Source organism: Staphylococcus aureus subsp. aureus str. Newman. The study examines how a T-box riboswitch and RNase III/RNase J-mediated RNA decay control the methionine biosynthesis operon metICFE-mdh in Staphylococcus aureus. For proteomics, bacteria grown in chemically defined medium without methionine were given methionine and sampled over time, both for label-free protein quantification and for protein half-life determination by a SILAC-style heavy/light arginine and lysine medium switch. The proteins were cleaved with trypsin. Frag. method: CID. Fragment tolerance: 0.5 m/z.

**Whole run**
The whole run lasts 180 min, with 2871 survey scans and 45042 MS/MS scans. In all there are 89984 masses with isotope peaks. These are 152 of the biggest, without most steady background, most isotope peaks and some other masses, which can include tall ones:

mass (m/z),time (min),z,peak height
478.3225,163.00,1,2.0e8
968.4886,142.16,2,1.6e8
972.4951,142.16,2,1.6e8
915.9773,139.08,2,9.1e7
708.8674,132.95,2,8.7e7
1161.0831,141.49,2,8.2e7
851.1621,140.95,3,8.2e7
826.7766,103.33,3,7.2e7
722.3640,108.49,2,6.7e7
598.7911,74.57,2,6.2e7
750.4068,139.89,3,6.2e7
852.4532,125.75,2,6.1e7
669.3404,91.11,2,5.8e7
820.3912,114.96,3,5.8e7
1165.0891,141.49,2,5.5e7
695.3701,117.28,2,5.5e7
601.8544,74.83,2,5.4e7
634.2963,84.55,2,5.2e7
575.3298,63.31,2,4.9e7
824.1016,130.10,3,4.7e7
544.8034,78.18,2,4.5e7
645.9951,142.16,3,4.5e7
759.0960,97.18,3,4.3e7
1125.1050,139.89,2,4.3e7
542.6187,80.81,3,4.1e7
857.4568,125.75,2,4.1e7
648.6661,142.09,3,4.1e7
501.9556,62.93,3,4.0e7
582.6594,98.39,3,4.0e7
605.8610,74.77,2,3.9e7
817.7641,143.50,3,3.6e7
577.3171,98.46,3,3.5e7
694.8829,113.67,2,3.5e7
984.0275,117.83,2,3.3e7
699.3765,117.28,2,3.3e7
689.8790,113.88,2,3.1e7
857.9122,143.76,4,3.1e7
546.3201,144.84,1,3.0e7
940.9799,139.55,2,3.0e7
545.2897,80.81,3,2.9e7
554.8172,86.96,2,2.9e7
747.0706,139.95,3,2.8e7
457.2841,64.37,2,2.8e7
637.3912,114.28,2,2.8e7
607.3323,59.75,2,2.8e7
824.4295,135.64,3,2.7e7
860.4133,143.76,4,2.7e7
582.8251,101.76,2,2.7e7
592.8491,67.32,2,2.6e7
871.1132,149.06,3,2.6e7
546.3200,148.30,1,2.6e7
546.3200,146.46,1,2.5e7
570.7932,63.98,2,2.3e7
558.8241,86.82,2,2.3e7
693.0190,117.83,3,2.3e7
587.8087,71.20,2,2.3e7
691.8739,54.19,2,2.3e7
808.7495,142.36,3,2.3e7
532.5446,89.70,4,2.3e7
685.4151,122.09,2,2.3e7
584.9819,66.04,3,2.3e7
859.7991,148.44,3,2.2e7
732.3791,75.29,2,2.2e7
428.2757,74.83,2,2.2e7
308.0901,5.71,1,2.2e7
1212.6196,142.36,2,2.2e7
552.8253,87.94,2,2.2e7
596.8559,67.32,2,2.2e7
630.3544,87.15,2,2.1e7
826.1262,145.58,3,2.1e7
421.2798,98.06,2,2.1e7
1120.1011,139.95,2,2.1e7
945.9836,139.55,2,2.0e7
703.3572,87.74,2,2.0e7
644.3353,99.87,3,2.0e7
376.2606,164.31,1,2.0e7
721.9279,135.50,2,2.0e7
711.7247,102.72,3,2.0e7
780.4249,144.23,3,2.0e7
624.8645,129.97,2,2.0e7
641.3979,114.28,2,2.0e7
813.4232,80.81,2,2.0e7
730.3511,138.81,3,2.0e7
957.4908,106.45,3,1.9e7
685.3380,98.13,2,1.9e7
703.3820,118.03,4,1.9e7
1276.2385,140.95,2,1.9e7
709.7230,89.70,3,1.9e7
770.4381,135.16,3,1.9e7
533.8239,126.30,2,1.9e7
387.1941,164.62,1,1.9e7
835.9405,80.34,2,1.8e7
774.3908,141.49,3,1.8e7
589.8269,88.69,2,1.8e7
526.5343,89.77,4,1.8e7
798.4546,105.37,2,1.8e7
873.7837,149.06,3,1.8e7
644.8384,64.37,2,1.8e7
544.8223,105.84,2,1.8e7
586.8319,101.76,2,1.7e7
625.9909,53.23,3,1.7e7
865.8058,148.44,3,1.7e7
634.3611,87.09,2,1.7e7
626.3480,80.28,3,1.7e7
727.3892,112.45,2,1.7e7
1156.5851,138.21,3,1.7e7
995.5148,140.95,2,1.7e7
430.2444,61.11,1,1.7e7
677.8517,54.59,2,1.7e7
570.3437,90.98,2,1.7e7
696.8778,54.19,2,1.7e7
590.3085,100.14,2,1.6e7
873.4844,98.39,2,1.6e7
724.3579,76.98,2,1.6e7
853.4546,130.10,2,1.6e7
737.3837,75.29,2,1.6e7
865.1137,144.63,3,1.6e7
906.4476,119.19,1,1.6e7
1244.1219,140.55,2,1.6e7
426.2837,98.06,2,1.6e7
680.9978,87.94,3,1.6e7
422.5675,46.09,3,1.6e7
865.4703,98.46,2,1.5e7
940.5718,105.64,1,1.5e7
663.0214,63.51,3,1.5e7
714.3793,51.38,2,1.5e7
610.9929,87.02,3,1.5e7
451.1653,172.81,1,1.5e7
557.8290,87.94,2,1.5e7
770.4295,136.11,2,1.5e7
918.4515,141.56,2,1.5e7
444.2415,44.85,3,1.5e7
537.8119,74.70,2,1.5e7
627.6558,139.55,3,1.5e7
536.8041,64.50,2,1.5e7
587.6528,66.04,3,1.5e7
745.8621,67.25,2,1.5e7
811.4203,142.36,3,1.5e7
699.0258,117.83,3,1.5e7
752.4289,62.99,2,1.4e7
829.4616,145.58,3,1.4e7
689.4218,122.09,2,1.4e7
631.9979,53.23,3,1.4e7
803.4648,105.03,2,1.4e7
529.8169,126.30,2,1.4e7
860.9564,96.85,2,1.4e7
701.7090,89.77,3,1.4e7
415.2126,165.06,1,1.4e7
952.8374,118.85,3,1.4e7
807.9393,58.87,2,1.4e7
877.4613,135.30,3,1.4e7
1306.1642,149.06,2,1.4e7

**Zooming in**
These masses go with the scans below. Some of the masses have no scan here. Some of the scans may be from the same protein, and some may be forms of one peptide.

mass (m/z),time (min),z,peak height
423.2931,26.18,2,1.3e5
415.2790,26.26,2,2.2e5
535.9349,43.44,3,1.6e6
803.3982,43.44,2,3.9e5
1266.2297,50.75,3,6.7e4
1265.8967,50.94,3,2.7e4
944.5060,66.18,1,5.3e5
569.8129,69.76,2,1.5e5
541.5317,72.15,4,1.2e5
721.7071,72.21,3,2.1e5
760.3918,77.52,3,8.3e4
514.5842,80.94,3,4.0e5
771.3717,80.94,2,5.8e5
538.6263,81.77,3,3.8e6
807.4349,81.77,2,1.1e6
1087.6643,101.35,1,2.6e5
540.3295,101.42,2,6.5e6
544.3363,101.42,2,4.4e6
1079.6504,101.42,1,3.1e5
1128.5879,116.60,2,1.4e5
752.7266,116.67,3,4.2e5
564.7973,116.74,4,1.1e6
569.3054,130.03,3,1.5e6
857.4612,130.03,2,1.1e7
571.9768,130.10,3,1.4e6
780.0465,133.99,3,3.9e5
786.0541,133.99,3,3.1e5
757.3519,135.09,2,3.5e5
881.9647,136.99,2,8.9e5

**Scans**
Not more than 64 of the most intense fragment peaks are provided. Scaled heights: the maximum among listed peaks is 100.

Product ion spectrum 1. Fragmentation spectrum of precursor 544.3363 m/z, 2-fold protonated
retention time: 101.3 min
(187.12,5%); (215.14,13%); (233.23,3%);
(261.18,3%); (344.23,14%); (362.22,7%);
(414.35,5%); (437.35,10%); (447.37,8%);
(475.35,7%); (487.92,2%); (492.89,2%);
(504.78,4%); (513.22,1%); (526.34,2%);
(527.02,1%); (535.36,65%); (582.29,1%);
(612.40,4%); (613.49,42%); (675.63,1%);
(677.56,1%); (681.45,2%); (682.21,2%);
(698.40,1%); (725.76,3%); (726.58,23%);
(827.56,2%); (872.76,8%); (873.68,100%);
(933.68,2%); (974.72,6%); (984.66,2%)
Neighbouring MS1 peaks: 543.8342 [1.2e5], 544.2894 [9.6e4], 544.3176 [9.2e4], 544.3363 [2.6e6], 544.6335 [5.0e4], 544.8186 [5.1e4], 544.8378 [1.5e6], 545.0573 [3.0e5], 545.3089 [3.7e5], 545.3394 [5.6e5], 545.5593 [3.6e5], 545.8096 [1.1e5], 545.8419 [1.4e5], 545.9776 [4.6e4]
Proposed peptide: LTFLPYVVK[Label:13C(6)15N(2)], probability 99%
From: Dihydrolipoyllysine-residue acetyltransferase component of pyruvate dehydrogenase complex (pdhC, Q59821)
Peak assignments:
187.12  a2
215.14  b2
344.23  b3-H2O
362.22  b3
437.35  y7^2+
447.37  a4
475.35  b4
487.92  y8^2+
535.36  parent-H2O^2+
613.49  y5
726.58  y6
873.68  y7
933.68  b8
974.72  y8

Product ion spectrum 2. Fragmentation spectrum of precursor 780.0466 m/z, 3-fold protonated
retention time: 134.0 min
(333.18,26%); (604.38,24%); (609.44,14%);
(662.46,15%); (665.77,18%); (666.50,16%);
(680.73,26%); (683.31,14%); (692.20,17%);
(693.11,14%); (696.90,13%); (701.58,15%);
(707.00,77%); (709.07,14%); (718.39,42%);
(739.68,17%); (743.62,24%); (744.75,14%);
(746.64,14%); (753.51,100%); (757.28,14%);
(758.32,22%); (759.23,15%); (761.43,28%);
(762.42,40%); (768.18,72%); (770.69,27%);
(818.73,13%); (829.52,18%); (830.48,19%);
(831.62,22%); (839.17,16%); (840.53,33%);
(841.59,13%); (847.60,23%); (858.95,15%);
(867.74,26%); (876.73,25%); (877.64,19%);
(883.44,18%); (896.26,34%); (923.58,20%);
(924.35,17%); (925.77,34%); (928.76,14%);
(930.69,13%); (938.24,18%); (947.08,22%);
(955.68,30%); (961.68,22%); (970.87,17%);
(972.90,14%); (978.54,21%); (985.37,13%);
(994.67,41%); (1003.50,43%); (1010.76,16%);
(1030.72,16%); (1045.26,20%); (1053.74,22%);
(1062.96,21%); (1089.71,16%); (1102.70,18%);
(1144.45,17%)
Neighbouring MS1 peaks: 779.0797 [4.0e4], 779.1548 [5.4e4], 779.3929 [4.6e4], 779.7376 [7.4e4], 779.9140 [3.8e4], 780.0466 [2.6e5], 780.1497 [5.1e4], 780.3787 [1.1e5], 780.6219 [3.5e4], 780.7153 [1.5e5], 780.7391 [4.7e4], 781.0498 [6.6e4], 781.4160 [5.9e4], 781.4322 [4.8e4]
Proposed peptide: KLEEINDIFEEMENGTITGR, probability 99%
From: a variant or close relative of Alcohol dehydrogenase (adh, Q99W07)
Peak assignments:
333.18  y3
604.38  y6
718.39  y7
746.64  b12^2+
847.60  y8
858.95  b14-H2O^2+
896.26  b15^2+
947.08  b16^2+
955.68  b8
978.54  y9
994.67  b17-H2O^2+
1003.50  b17^2+
1102.70  b9

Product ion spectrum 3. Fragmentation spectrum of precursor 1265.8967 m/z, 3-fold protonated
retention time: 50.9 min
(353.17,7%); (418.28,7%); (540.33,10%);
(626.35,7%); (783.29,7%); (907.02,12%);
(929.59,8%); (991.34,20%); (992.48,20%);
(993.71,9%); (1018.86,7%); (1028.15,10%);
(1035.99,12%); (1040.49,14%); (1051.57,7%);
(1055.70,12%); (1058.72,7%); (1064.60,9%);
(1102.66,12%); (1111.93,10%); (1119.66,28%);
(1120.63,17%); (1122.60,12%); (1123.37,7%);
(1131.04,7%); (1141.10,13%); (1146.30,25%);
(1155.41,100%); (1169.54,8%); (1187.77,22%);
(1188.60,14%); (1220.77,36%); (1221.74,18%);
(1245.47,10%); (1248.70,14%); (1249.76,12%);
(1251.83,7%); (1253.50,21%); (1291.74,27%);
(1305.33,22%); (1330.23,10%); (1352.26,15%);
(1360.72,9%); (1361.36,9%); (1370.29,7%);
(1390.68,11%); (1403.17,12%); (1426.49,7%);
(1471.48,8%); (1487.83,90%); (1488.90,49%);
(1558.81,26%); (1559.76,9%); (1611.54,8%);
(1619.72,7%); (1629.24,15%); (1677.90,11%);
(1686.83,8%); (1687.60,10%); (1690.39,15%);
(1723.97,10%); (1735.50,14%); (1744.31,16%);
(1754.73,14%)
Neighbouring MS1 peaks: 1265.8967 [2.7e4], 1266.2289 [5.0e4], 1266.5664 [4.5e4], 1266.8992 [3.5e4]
Proposed peptide: GHDDDSSSKEEPAKEEAPAEQAPVATQTEEVDENR, probability 90%
From: Dihydrolipoyllysine-residue acetyltransferase component of pyruvate dehydrogenase complex (pdhC, Q59821)
Peak assignments:
418.28  y3
540.33  b5
783.29  b8-H2O
907.02  b17^2+
929.59  b9
991.34  b19^2+ or y8
1028.15  y19^2+
1040.49  b10-H2O
1055.70  b20^2+
1058.72  b10
1102.66  y9-NH3
1119.66  y9
1120.63  y9 13C
1146.30  b22-H2O^2+
1155.41  b22^2+
1169.54  b11-H2O
1187.77  b11
1188.60  b11 13C
1220.77  y10
1221.74  y10 13C
1253.50  b24^2+
1291.74  y11
1305.33  y24^2+
1330.23  b26-H2O^2+
1390.68  y12
1403.17  b27^2+
1487.83  y13
1488.90  y13 13C
1558.81  y14
1559.76  y14 13C
1629.24  y30^2+
1723.97  b16-H2O
1754.73  b33^2+

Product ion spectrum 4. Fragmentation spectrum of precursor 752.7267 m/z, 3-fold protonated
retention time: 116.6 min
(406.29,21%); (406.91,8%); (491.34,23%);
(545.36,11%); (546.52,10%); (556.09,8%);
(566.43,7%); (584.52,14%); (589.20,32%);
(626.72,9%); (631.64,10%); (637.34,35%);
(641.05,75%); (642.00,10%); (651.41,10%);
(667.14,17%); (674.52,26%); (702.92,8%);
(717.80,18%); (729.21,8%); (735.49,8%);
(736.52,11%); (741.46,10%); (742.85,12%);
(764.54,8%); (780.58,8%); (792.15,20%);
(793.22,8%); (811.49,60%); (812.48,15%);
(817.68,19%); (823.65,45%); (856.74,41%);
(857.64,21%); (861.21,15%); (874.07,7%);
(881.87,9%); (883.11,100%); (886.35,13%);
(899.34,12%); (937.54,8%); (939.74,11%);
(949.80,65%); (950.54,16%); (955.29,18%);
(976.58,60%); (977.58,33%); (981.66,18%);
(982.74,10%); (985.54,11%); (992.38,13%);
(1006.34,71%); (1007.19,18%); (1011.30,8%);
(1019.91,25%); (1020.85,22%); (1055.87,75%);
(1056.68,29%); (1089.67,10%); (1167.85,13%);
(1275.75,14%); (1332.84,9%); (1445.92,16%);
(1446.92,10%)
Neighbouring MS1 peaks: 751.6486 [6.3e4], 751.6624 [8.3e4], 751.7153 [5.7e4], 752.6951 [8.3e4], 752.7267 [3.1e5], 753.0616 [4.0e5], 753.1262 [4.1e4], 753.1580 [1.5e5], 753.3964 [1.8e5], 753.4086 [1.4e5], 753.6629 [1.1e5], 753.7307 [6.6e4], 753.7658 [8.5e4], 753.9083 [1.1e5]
Proposed peptide: AFEFRLPDIGEGIHEGEIVK, probability 99%
From: Dihydrolipoyllysine-residue acetyltransferase component of pyruvate dehydrogenase complex (pdhC, Q59821)
Peak assignments:
406.29  y7^2+
491.34  y9^2+
545.36  y5
556.09  y10^2+
584.52  y11^2+
637.34  y17^3+
641.05  y12^2+
651.41  b5
667.14  b12^2+
674.52  y6
736.52  a6
764.54  b6
792.15  b14^2+
811.49  y7
812.48  y7 13C
856.74  b15^2+
881.87  y16^2+
949.80  b17^2+
955.29  y17^2+
976.58  b8
977.58  b8 13C
981.66  y9
982.74  y9 13C
1006.34  b18^2+
1019.91  y18^2+
1055.87  b19^2+
1089.67  b9
1167.85  y11
1275.75  b11
1332.84  b12
1445.92  b13
1446.92  b13 13C

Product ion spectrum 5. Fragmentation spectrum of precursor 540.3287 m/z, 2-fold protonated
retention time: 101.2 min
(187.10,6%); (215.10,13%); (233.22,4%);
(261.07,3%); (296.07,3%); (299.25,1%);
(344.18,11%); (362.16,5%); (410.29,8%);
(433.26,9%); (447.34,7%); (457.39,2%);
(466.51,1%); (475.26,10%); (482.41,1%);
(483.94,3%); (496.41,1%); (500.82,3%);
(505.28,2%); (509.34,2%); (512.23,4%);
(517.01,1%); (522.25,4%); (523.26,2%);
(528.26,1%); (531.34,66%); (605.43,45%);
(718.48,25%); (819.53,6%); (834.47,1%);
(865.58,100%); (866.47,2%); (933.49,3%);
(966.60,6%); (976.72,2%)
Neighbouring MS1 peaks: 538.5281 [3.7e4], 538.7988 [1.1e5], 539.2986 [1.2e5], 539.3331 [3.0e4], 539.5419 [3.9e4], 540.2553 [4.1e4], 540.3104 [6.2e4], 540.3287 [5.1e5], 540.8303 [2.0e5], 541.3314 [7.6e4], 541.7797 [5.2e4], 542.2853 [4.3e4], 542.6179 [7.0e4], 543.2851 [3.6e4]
Compared with scan 1, this peptide measures about 8.02 Da lighter. The peaks in common include scan 1's b2, b3, b4 and b8. Moved by the same mass, divided by the ion's charge: scan 1's y5 to 605.43, y6 to 718.48, y7 to 865.58, y7^2+ to 433.26, y8 to 966.60.
Proposed peptide: LTFLPYVVK, probability 99%
From: Dihydrolipoyllysine-residue acetyltransferase component of pyruvate dehydrogenase complex (pdhC, Q59821)
Peak assignments:
187.10  a2
215.10  b2
344.18  b3-H2O
362.16  b3
433.26  y7^2+
447.34  a4
475.26  b4
483.94  y8^2+
531.34  parent-H2O^2+
605.43  y5
718.48  y6
834.47  b7
865.58  y7
866.47  y7 13C
933.49  b8
966.60  y8

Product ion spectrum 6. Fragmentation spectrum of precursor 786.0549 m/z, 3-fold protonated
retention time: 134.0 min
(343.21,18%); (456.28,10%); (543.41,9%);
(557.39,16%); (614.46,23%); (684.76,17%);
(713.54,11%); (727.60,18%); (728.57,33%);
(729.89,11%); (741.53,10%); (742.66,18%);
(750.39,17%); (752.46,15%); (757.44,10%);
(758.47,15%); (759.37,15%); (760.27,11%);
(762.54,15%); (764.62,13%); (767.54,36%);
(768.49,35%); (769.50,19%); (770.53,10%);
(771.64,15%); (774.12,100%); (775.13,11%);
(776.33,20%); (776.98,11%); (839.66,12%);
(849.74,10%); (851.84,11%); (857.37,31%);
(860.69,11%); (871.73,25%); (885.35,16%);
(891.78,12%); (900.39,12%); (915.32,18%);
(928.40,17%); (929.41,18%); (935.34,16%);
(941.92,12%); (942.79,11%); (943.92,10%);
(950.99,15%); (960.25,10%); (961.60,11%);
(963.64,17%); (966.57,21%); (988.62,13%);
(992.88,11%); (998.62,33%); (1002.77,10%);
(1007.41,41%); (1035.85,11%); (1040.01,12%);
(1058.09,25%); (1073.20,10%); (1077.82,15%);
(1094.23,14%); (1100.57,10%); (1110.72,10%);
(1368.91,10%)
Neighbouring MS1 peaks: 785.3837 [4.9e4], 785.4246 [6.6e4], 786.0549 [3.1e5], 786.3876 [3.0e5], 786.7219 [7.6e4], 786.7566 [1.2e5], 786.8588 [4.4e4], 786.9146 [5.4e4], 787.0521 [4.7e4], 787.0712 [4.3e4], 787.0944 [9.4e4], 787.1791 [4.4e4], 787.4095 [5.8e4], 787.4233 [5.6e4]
Proposed peptide: K[Label:13C(6)15N(2)]LEEINDIFEEMENGTITGR[Label:13C(6)15N(4)], probability 99%
From: a variant or close relative of Alcohol dehydrogenase (adh, Q99W07)
Peak assignments:
343.21  y3
456.28  y4
557.39  y5
614.46  y6
728.57  y7
741.53  b12-H2O^2+
750.39  b12^2+
857.37  y8
900.39  b15^2+
950.99  b16^2+
963.64  b8
988.62  y9
998.62  b17-H2O^2+
1007.41  b17^2+
1058.09  b18^2+
1077.82  b19-H2O^2+
1110.72  b9 or y19^2+
1368.91  b11

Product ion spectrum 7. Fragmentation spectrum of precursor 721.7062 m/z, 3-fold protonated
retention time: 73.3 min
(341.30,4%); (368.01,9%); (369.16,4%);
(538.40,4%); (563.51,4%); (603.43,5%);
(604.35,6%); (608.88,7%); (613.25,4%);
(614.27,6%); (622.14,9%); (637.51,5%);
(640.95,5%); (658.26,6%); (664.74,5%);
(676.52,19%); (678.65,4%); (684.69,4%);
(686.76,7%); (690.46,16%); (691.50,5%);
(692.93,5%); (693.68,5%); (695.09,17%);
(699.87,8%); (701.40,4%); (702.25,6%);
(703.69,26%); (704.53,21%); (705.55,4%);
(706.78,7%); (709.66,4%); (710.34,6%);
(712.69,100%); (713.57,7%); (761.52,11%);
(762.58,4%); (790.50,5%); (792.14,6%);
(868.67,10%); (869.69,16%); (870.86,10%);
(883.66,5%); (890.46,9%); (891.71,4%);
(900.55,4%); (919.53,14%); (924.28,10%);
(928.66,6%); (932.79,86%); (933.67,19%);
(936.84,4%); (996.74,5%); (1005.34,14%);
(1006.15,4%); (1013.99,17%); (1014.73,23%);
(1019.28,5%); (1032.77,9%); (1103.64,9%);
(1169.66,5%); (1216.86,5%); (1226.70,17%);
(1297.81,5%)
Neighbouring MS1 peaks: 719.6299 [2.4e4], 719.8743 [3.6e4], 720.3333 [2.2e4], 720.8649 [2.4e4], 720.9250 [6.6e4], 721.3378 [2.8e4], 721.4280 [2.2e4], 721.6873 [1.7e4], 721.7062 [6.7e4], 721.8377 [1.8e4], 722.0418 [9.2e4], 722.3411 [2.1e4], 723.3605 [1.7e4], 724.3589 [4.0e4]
Proposed peptide: K[Label:13C(6)15N(2)]YPALNTSFNEEAGEIVHK[Label:13C(6)15N(2)], probability 99%
From: Dihydrolipoyllysine-residue acetyltransferase component of pyruvate dehydrogenase complex (pdhC, Q59821)
Peak assignments:
622.14  y17^3+
637.51  b11^2+
640.95  y11^2+
676.52  y18^3+
690.46  y6
691.50  y6 13C
761.52  y7
762.58  y7 13C
792.14  y14^2+
883.66  b8
890.46  y8
932.79  y17^2+
1005.34  b18^2+ or y18-H2O^2+
1013.99  y18^2+

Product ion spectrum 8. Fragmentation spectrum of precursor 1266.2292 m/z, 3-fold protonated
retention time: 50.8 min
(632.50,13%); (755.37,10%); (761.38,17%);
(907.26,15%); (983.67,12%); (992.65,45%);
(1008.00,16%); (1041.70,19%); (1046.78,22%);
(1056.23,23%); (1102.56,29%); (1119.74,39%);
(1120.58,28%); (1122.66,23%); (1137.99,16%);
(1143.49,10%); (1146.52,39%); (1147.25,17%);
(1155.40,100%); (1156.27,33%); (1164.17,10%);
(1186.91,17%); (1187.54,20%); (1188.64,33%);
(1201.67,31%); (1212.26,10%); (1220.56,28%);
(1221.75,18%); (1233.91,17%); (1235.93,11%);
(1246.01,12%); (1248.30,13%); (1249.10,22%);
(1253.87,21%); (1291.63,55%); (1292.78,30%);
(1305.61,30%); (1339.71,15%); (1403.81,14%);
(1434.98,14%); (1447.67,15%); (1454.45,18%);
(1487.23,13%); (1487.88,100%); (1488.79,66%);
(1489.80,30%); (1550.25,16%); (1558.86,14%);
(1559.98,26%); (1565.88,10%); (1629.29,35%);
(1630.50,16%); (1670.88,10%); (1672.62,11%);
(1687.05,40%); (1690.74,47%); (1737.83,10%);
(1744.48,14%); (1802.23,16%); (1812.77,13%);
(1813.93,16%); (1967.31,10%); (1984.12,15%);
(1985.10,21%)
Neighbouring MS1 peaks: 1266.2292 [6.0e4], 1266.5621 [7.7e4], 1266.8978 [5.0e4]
Relative to scan 3, the neutral mass is about 1.00 Da heavier. Shared peaks include scan 3's b24^2+, y9, y10, y11, y13, y14, y24^2+ and y30^2+.
Proposed peptide: GHDDDSSSKEEPAKEEAPAEQ[Deamidated]APVATQTEEVDENR, probability 65%; GHDDDSSSKEEPAKEEAPAEQAPVATQTEEVDENR as its M+1 isotope, probability 10%
Deamidation and a 13C precursor both add about 1 Da.
From: Dihydrolipoyllysine-residue acetyltransferase component of pyruvate dehydrogenase complex (pdhC, Q59821), if the peptide is right
Peak assignments for the first candidate:
632.50  y5
761.38  y6
907.26  b17^2+
1046.78  b20-H2O^2+
1102.56  y9-NH3
1119.74  y9
1120.58  y9 13C
1155.40  b22^2+
1187.54  b11
1201.67  y33^3+
1220.56  y10
1248.30  y23-H2O^2+
1253.87  b24^2+
1291.63  y11
1292.78  y11 13C
1305.61  y24^2+
1339.71  b26^2+
1403.81  b27^2+
1434.98  y26^2+
1454.45  b28^2+
1487.88  y13
1488.79  y13 13C
1558.86  y14
1629.29  y30^2+
1670.88  y15-NH3
1687.05  y31^2+
1744.48  y32^2+
1802.23  y33^2+
1812.77  b17
1813.93  b17 13C
1985.10  y18

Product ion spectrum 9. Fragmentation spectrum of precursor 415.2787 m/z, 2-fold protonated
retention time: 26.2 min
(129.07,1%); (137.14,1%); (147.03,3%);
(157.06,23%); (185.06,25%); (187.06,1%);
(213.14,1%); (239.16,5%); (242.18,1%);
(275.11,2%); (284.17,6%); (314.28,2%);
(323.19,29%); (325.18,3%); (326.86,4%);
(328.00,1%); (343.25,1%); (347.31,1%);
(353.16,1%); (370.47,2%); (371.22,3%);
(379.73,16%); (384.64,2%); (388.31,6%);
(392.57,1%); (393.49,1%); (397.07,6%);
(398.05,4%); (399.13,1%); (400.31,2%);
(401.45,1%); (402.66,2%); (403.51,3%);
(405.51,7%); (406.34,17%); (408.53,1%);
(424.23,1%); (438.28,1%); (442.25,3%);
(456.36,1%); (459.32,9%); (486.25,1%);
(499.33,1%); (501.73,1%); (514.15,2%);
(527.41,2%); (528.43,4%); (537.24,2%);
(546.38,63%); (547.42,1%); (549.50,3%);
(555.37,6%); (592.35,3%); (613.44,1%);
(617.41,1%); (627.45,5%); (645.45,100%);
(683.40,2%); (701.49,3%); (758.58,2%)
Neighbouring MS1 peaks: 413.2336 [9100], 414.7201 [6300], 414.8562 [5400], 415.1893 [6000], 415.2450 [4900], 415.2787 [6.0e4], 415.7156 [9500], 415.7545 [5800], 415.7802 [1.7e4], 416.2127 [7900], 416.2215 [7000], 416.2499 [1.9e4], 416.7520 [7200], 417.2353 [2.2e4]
Proposed peptide: ALVSALKK, probability 99%
From: Dihydrolipoyllysine-residue acetyltransferase component of pyruvate dehydrogenase complex (pdhC, Q59821)
Peak assignments:
147.03  y1
157.06  a2
185.06  b2
275.11  y2
284.17  b3
323.19  y6^2+
379.73  y7^2+
388.31  y3
406.34  parent-H2O^2+
459.32  y4
528.43  y5-H2O
537.24  b6-H2O
546.38  y5
547.42  y5 13C
555.37  b6
627.45  y6-H2O
645.45  y6
683.40  b7

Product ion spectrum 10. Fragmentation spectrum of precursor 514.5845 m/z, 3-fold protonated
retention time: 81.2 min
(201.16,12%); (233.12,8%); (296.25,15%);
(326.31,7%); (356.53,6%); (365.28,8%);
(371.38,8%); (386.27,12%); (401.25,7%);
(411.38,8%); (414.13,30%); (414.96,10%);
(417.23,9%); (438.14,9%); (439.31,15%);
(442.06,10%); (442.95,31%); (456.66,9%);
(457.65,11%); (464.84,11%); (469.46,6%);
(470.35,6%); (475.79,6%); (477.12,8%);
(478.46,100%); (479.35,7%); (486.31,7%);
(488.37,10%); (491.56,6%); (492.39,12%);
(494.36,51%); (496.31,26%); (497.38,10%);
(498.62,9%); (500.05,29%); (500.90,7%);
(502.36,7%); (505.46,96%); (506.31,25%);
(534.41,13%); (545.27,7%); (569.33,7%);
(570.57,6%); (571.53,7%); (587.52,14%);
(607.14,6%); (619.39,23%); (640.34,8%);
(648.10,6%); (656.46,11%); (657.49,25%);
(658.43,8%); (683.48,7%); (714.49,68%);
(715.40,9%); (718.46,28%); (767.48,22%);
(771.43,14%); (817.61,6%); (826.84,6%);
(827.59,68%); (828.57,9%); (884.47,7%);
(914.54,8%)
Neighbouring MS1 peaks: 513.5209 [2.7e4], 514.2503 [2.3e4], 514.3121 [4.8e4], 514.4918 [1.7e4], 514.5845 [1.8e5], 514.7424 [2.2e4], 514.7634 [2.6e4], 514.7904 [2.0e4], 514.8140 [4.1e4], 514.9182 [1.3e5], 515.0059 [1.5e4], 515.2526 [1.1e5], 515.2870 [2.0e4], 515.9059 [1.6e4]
Proposed peptide: unidentified

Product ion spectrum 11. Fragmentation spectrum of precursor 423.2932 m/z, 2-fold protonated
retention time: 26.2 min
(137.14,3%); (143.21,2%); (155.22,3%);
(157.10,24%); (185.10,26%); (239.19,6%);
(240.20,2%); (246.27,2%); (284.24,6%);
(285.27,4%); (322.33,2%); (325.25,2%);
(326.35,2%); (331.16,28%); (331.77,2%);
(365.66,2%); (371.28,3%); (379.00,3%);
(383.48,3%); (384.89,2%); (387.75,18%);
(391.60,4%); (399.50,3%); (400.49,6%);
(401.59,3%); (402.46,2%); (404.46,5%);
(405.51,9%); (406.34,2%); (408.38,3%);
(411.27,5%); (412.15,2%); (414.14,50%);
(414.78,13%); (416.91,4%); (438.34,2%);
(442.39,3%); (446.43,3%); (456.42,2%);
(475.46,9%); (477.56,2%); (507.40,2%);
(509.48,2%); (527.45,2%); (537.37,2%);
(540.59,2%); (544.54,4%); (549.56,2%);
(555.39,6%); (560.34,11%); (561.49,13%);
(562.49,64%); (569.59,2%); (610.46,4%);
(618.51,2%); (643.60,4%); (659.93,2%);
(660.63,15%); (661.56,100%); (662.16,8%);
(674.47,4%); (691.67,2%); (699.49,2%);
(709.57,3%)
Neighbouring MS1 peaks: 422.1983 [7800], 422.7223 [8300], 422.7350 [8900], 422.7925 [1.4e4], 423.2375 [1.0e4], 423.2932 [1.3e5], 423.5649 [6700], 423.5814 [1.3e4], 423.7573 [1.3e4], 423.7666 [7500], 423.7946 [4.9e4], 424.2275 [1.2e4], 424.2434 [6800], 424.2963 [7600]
Relative to scan 9, this peptide measures about 16.03 Da heavier. Recurring here: that scan's b2, b3 and b6. Moved by the same mass, divided by the ion's charge: scan 9's y3 to 404.46, y4 to 475.46, y5 to 562.49, y6 to 661.56, y7^2+ to 387.75.
Proposed peptide: ALVSALK[Label:13C(6)15N(2)]K[Label:13C(6)15N(2)], probability 99%
From: Dihydrolipoyllysine-residue acetyltransferase component of pyruvate dehydrogenase complex (pdhC, Q59821)
Peak assignments:
155.22  y1
157.10  a2
185.10  b2
284.24  b3
371.28  b4
387.75  y7^2+
404.46  y3
414.14  parent-H2O^2+
442.39  b5
475.46  y4
544.54  y5-H2O
555.39  b6
562.49  y5
643.60  y6-H2O
661.56  y6
674.47  b7-NH3

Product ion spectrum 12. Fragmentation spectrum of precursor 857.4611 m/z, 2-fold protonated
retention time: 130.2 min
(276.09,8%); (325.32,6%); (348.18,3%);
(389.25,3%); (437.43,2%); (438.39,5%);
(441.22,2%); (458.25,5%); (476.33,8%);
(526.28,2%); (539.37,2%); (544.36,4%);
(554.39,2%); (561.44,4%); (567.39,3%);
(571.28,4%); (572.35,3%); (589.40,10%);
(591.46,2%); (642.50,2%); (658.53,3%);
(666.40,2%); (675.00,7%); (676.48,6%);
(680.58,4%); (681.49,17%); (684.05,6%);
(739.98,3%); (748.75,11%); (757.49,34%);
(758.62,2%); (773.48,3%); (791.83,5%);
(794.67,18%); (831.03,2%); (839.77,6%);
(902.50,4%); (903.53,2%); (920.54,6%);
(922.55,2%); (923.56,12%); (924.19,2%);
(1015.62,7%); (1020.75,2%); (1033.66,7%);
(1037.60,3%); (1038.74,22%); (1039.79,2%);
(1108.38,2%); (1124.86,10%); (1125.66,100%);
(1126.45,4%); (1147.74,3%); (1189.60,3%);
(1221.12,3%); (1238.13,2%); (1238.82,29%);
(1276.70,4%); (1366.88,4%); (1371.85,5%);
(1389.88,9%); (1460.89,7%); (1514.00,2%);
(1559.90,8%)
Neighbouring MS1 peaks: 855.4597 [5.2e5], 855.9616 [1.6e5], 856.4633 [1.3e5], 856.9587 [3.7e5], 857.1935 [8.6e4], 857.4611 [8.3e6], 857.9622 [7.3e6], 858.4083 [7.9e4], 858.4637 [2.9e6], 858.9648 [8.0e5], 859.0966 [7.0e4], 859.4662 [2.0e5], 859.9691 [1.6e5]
Proposed peptide: SIFQISDEINELAVK[Label:13C(6)15N(2)], probability 99%
From: Dihydrolipoyllysine-residue acetyltransferase component of pyruvate dehydrogenase complex (pdhC, Q59821)
Peak assignments:
325.32  y3
348.18  b3
438.39  y4
458.25  b4-H2O
476.33  b4
561.44  a5
567.39  y5
589.40  b5
658.53  b6-H2O
676.48  b6
681.49  y6
684.05  y12^2+
748.75  y13-H2O^2+
757.49  y13^2+
773.48  b7-H2O
794.67  y7
902.50  b8-H2O
920.54  b8
923.56  y8
1015.62  b9-H2O
1033.66  b9
1038.74  y9
1039.79  y9 13C
1125.66  y10
1147.74  b10
1238.82  y11
1276.70  b11
1366.88  y12
1371.85  b12-H2O
1389.88  b12
1460.89  b13
1514.00  y13
1559.90  b14

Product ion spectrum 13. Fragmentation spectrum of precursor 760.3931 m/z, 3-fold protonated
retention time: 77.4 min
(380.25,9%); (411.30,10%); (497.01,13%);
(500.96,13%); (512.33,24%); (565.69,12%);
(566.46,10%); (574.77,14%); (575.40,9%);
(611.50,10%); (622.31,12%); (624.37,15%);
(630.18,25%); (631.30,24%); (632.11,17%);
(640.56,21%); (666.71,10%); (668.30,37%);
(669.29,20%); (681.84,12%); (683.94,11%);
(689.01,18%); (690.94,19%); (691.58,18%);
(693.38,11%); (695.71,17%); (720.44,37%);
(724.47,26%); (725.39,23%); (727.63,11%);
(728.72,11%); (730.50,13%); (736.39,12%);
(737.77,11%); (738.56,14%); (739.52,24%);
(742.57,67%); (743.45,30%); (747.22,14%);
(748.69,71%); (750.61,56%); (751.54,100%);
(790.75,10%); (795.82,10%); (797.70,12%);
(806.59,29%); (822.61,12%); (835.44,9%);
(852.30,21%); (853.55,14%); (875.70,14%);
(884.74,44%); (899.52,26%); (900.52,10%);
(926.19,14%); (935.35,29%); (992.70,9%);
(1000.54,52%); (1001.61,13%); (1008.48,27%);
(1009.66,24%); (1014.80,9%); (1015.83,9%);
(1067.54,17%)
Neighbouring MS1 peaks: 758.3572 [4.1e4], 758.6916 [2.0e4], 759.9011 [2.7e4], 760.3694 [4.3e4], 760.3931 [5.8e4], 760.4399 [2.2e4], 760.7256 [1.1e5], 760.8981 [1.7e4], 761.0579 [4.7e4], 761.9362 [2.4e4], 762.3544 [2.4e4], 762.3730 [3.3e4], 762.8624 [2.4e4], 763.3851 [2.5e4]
Proposed peptide: VPEKLDPAAASSITC[Carbamidomethyl]AGVTTYK, probability 90%
From: Alcohol dehydrogenase (adh, Q99W07)
Peak assignments:
411.30  y3
497.01  b10^2+
500.96  y9^2+
512.33  y4
611.50  y5
640.56  b13^2+
668.30  y6
669.29  y6 13C
690.94  b14^2+
739.52  y7
806.59  b16^2+
884.74  b18^2+
899.52  y8
900.52  y8 13C
1000.54  y9
1001.61  y9 13C

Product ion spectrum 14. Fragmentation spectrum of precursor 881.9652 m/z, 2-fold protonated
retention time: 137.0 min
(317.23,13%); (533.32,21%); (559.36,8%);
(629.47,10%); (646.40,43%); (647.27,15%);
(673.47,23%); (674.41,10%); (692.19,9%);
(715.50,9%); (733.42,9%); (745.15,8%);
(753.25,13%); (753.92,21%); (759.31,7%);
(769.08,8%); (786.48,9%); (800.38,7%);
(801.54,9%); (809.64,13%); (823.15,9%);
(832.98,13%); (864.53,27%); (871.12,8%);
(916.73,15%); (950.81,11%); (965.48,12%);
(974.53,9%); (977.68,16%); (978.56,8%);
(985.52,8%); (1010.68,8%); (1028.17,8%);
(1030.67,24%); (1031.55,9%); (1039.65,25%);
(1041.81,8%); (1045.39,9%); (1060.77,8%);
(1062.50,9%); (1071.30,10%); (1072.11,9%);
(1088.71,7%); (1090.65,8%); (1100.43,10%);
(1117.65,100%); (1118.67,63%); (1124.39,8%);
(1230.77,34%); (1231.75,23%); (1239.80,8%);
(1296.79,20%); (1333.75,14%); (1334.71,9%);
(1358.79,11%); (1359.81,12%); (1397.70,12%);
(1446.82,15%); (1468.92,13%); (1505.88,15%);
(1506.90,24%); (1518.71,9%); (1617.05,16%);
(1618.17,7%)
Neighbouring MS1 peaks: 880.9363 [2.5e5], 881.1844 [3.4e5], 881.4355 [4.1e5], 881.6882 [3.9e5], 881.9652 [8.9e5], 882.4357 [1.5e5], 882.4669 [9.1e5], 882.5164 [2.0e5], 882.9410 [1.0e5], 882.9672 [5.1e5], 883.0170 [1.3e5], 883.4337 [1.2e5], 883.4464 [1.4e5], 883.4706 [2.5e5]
Proposed peptide: [Carbamidomethyl]-SIFQISDEINELAVK, probability 85%
From: Dihydrolipoyllysine-residue acetyltransferase component of pyruvate dehydrogenase complex (pdhC, Q59821)
Peak assignments:
317.23  y3
533.32  b4
559.36  y5 or y10^2+
629.47  b5-NH3
646.40  b5
647.27  b5 13C
673.47  y6
674.41  y6 13C
715.50  b6-H2O
733.42  b6
786.48  y7
977.68  b8
978.56  b8 13C
1030.67  y9
1031.55  y9 13C
1090.65  b9
1117.65  y10
1118.67  y10 13C
1230.77  y11
1231.75  y11 13C
1333.75  b11
1334.71  b11 13C
1358.79  y12
1359.81  y12 13C
1446.82  b12
1505.88  y13
1617.05  b14
1618.17  b14 13C

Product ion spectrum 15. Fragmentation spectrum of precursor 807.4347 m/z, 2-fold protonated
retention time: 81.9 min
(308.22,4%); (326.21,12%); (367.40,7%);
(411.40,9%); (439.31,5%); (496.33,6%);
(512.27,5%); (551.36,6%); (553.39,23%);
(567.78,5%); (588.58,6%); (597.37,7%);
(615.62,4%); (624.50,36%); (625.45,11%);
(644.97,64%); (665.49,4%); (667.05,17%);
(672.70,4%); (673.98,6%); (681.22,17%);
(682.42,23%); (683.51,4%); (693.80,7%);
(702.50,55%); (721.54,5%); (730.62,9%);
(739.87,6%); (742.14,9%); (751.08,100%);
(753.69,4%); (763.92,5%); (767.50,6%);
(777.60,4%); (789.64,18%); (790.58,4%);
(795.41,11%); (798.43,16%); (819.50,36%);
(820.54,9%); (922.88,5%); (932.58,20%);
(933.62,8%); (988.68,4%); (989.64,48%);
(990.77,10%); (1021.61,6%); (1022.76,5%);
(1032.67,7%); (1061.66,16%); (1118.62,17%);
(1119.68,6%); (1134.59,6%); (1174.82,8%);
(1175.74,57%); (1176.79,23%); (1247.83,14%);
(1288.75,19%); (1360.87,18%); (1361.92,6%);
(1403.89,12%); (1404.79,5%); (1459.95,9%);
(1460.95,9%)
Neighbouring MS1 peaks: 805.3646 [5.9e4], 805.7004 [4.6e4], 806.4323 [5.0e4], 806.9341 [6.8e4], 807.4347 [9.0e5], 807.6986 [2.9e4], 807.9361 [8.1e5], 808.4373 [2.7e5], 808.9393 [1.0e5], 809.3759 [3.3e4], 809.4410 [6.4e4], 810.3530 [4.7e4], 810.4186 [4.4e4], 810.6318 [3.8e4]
Proposed peptide: LPDIGEGIHEGEIVK[Label:13C(6)15N(2)], probability 99%
From: Dihydrolipoyllysine-residue acetyltransferase component of pyruvate dehydrogenase complex (pdhC, Q59821)
Peak assignments:
308.22  b3-H2O
326.21  b3
367.40  y3
411.40  a4
439.31  b4
553.39  y5
588.58  y11^2+
597.37  a6
624.50  b12^2+
644.97  y12^2+
665.49  y6-NH3
682.42  y6 or b7
702.50  y13^2+
730.62  b14^2+
742.14  y14-H2O^2+
751.08  y14^2+
767.50  a8
777.60  b8-H2O
795.41  b8
798.43  parent-H2O^2+
819.50  y7
820.54  y7 13C
932.58  y8 or b9
989.64  y9
990.77  y9 13C
1061.66  b10
1118.62  y10 or b11
1175.74  y11
1176.79  y11 13C
1288.75  y12
1360.87  b13
1361.92  b13 13C
1403.89  y13
1404.79  y13 13C
1459.95  b14
1460.95  b14 13C

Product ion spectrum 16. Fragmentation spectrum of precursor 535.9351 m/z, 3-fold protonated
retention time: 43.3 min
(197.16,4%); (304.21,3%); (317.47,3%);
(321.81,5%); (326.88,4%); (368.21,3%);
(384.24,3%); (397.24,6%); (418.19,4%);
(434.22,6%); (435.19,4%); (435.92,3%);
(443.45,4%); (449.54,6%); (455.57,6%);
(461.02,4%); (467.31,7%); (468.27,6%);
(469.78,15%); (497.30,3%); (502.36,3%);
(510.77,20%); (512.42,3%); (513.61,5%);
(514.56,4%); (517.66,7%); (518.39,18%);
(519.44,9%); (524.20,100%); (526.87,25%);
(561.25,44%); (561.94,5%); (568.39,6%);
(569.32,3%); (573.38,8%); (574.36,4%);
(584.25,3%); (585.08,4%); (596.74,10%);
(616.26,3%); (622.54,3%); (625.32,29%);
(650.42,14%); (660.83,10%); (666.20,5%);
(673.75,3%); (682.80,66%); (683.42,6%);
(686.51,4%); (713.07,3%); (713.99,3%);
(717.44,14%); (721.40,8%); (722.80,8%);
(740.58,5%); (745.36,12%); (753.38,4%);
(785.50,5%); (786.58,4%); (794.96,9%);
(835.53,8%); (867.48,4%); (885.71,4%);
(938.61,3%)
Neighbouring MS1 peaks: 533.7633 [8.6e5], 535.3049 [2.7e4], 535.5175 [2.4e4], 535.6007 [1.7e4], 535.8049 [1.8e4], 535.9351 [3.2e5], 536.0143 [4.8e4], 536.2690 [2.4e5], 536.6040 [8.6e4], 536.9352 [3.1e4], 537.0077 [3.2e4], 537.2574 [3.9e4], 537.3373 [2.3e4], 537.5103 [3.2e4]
Proposed peptide: QIDGATGQNAMNHIK[Label:13C(6)15N(2)], probability 99%
From: Dihydrolipoyllysine-residue acetyltransferase component of pyruvate dehydrogenase complex (pdhC, Q59821)
Peak assignments:
397.24  b4-NH3
467.31  b5-H2O
469.78  b10-H2O^2+
510.77  y9^2+
561.25  y10^2+
596.74  y11^2+
625.32  y12^2+ or b7-H2O
650.42  y5
660.83  b13-H2O^2+
682.80  y13^2+
717.44  b14-H2O^2+
721.40  y6
835.53  y7

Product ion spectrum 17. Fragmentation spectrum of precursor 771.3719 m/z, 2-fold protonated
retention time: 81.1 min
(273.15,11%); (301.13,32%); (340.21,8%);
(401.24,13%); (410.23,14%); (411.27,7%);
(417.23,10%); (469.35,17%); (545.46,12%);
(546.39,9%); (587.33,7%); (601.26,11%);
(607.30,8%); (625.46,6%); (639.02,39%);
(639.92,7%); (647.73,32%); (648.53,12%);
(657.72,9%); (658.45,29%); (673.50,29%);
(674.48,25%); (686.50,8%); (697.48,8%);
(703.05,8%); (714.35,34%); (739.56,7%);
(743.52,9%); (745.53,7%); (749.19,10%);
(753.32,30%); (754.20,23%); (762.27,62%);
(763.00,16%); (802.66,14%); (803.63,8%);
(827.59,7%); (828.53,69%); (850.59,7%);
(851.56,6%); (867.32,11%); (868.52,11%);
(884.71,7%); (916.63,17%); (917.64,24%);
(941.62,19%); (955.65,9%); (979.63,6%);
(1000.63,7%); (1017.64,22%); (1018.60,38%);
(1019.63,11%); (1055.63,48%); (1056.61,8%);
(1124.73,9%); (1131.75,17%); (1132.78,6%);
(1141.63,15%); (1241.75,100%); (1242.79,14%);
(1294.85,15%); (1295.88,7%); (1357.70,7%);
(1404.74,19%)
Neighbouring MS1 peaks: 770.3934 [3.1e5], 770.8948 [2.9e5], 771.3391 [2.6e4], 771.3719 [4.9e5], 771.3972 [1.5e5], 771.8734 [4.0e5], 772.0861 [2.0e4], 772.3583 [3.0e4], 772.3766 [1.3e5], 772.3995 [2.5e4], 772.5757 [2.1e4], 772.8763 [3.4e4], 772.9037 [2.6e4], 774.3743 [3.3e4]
Proposed peptide: HYWNIGIAADTDR[Label:13C(6)15N(4)], probability 99%
From: Dihydrolipoyllysine-residue acetyltransferase component of pyruvate dehydrogenase complex (pdhC, Q59821)
Peak assignments:
273.15  a2
301.13  b2
401.24  y3
469.35  b3-H2O
587.33  y5
601.26  b4
658.45  y6
686.50  a5
697.48  b5-NH3
703.05  y12^2+
714.35  b5
762.27  parent-H2O^2+
828.53  y8
884.71  b7
941.62  y9
955.65  b8
1055.63  y10
1056.61  y10 13C
1141.63  b10
1241.75  y11
1242.79  y11 13C
1357.70  b12
1404.74  y12

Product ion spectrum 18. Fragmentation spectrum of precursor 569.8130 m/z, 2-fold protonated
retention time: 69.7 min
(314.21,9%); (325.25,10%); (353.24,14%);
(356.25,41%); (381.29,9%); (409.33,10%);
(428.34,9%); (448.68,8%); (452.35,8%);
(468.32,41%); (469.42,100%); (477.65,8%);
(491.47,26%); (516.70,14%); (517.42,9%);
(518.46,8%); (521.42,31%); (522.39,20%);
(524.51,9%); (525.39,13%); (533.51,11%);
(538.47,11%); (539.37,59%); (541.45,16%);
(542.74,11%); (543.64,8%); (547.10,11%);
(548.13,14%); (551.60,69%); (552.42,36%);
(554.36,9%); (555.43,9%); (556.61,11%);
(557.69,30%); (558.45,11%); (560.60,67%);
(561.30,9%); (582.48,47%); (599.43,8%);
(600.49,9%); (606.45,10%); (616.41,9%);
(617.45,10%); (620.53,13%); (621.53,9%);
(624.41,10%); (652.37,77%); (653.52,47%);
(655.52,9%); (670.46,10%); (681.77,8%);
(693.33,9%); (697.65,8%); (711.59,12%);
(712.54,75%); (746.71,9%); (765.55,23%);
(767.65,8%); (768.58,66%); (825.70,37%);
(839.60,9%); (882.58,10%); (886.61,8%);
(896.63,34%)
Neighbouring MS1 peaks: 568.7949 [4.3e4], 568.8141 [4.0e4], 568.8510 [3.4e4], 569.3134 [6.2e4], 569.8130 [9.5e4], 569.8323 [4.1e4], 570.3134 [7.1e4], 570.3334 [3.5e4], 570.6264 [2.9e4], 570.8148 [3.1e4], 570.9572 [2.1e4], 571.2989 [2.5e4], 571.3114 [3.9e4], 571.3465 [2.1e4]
Proposed peptide: ELGADAIINSK[Label:13C(6)15N(2)], probability 99%
From: Alcohol dehydrogenase (adh, Q99W07)
Peak assignments:
353.24  b4-H2O
356.25  y3
452.35  y4-NH3
468.32  b5-H2O
469.42  y4
539.37  b6-H2O
560.60  parent-H2O^2+
582.48  y5
653.52  y6
670.46  b7
765.55  b8-H2O
768.58  y7
839.60  y8
896.63  y9

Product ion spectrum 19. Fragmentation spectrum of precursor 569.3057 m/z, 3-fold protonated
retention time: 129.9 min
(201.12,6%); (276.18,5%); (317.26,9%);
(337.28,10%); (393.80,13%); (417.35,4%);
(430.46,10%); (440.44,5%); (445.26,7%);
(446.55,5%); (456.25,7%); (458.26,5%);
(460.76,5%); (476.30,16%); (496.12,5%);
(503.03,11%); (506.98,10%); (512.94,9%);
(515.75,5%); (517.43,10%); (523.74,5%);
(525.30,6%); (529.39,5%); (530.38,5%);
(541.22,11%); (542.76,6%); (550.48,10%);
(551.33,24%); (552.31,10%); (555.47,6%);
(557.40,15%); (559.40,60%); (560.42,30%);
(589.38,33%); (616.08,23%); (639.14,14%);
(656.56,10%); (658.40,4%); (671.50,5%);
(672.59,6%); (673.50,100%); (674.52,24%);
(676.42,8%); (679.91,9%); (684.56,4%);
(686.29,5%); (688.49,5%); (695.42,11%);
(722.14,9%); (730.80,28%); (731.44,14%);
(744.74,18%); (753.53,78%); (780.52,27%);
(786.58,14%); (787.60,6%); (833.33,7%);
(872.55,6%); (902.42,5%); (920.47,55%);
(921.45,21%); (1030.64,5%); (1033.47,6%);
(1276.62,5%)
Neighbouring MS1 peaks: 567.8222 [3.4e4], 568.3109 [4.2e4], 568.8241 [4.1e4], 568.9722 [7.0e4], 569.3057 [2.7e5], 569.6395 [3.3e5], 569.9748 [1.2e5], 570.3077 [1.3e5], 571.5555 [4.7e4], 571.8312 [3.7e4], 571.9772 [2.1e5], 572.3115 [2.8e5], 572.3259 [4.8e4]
Relative to scan 14, this peptide measures about 57.02 Da lighter. Recurring here: scan 14's y3, y6, y7 and y9. Shifted by that mass: that scan's b4 to 476.30, b5 to 589.38, b6 to 676.42, b8 to 920.47, b9 to 1033.47.
Proposed peptide: SIFQISDEINELAVK, probability 99%
From: Dihydrolipoyllysine-residue acetyltransferase component of pyruvate dehydrogenase complex (pdhC, Q59821)
Peak assignments:
201.12  b2
317.26  y3
337.28  y6^2+
393.80  y7^2+
430.46  y4
460.76  b8^2+
476.30  b4
506.98  y9-H2O^2+
515.75  y9^2+
517.43  b9^2+
550.48  y10-H2O^2+
559.40  y5
560.42  y5 13C
589.38  b5
616.08  y11^2+
639.14  b11^2+
658.40  b6-H2O
673.50  y6
674.52  y6 13C
676.42  b6
679.91  y12^2+
695.42  b12^2+
722.14  b13-H2O^2+
730.80  b13^2+
753.53  y13^2+
780.52  b14^2+
786.58  y7
787.60  y7 13C
902.42  b8-H2O
920.47  b8
921.45  b8 13C
1030.64  y9
1033.47  b9
1276.62  b11

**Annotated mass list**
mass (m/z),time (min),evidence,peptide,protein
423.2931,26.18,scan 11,ALVSALK[Label:13C(6)15N(2)]K[Label:13C(6)15N(2)],pdhC
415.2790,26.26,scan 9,ALVSALKK,pdhC
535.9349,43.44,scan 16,QIDGATGQNAMNHIK[Label:13C(6)15N(2)],pdhC
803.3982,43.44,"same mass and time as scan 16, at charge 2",QIDGATGQNAMNHIK[Label:13C(6)15N(2)],pdhC
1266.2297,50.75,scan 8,GHDDDSSSKEEPAKEEAPAEQ[Deamidated]APVATQTEEVDENR (uncertain),"pdhC, if the peptide is right"
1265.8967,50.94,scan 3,GHDDDSSSKEEPAKEEAPAEQAPVATQTEEVDENR,pdhC
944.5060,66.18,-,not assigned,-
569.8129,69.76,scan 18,ELGADAIINSK[Label:13C(6)15N(2)],adh
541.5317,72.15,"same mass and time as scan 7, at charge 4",K[Label:13C(6)15N(2)]YPALNTSFNEEAGEIVHK[Label:13C(6)15N(2)],pdhC
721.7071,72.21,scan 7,K[Label:13C(6)15N(2)]YPALNTSFNEEAGEIVHK[Label:13C(6)15N(2)],pdhC
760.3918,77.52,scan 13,VPEKLDPAAASSITC[Carbamidomethyl]AGVTTYK,adh
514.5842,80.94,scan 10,not assigned,-
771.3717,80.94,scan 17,HYWNIGIAADTDR[Label:13C(6)15N(4)],pdhC
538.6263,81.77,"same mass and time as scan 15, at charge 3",LPDIGEGIHEGEIVK[Label:13C(6)15N(2)],pdhC
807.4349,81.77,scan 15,LPDIGEGIHEGEIVK[Label:13C(6)15N(2)],pdhC
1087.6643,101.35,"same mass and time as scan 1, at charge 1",LTFLPYVVK[Label:13C(6)15N(2)],pdhC
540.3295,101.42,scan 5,LTFLPYVVK,pdhC
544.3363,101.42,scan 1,LTFLPYVVK[Label:13C(6)15N(2)],pdhC
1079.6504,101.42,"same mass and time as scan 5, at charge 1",LTFLPYVVK,pdhC
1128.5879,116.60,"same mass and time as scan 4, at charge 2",AFEFRLPDIGEGIHEGEIVK,pdhC
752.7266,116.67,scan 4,AFEFRLPDIGEGIHEGEIVK,pdhC
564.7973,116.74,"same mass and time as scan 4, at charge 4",AFEFRLPDIGEGIHEGEIVK,pdhC
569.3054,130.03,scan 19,SIFQISDEINELAVK,pdhC
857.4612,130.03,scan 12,SIFQISDEINELAVK[Label:13C(6)15N(2)],pdhC
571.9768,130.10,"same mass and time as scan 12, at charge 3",SIFQISDEINELAVK[Label:13C(6)15N(2)],pdhC
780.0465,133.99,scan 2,KLEEINDIFEEMENGTITGR,a variant or close relative of adh
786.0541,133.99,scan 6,K[Label:13C(6)15N(2)]LEEINDIFEEMENGTITGR[Label:13C(6)15N(4)],a variant or close relative of adh
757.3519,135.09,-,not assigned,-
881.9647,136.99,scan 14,[Carbamidomethyl]-SIFQISDEINELAVK,pdhC

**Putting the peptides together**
- Scans 1, 3, 4, 5, 7, 9, 11, 12, 14, 15, 16, 17 and 19: 9 peptides of Dihydrolipoyllysine-residue acetyltransferase component of pyruvate dehydrogenase complex (pdhC, Q59821). These scans cover residues 2-21, 88-122, 255-302, 316-330 and 403-417 of its 430 residues. Scan 8 may belong here too.
- Scans 2, 6, 13 and 18: 3 peptides of Alcohol dehydrogenase (adh, Q99W07) or of its close relatives.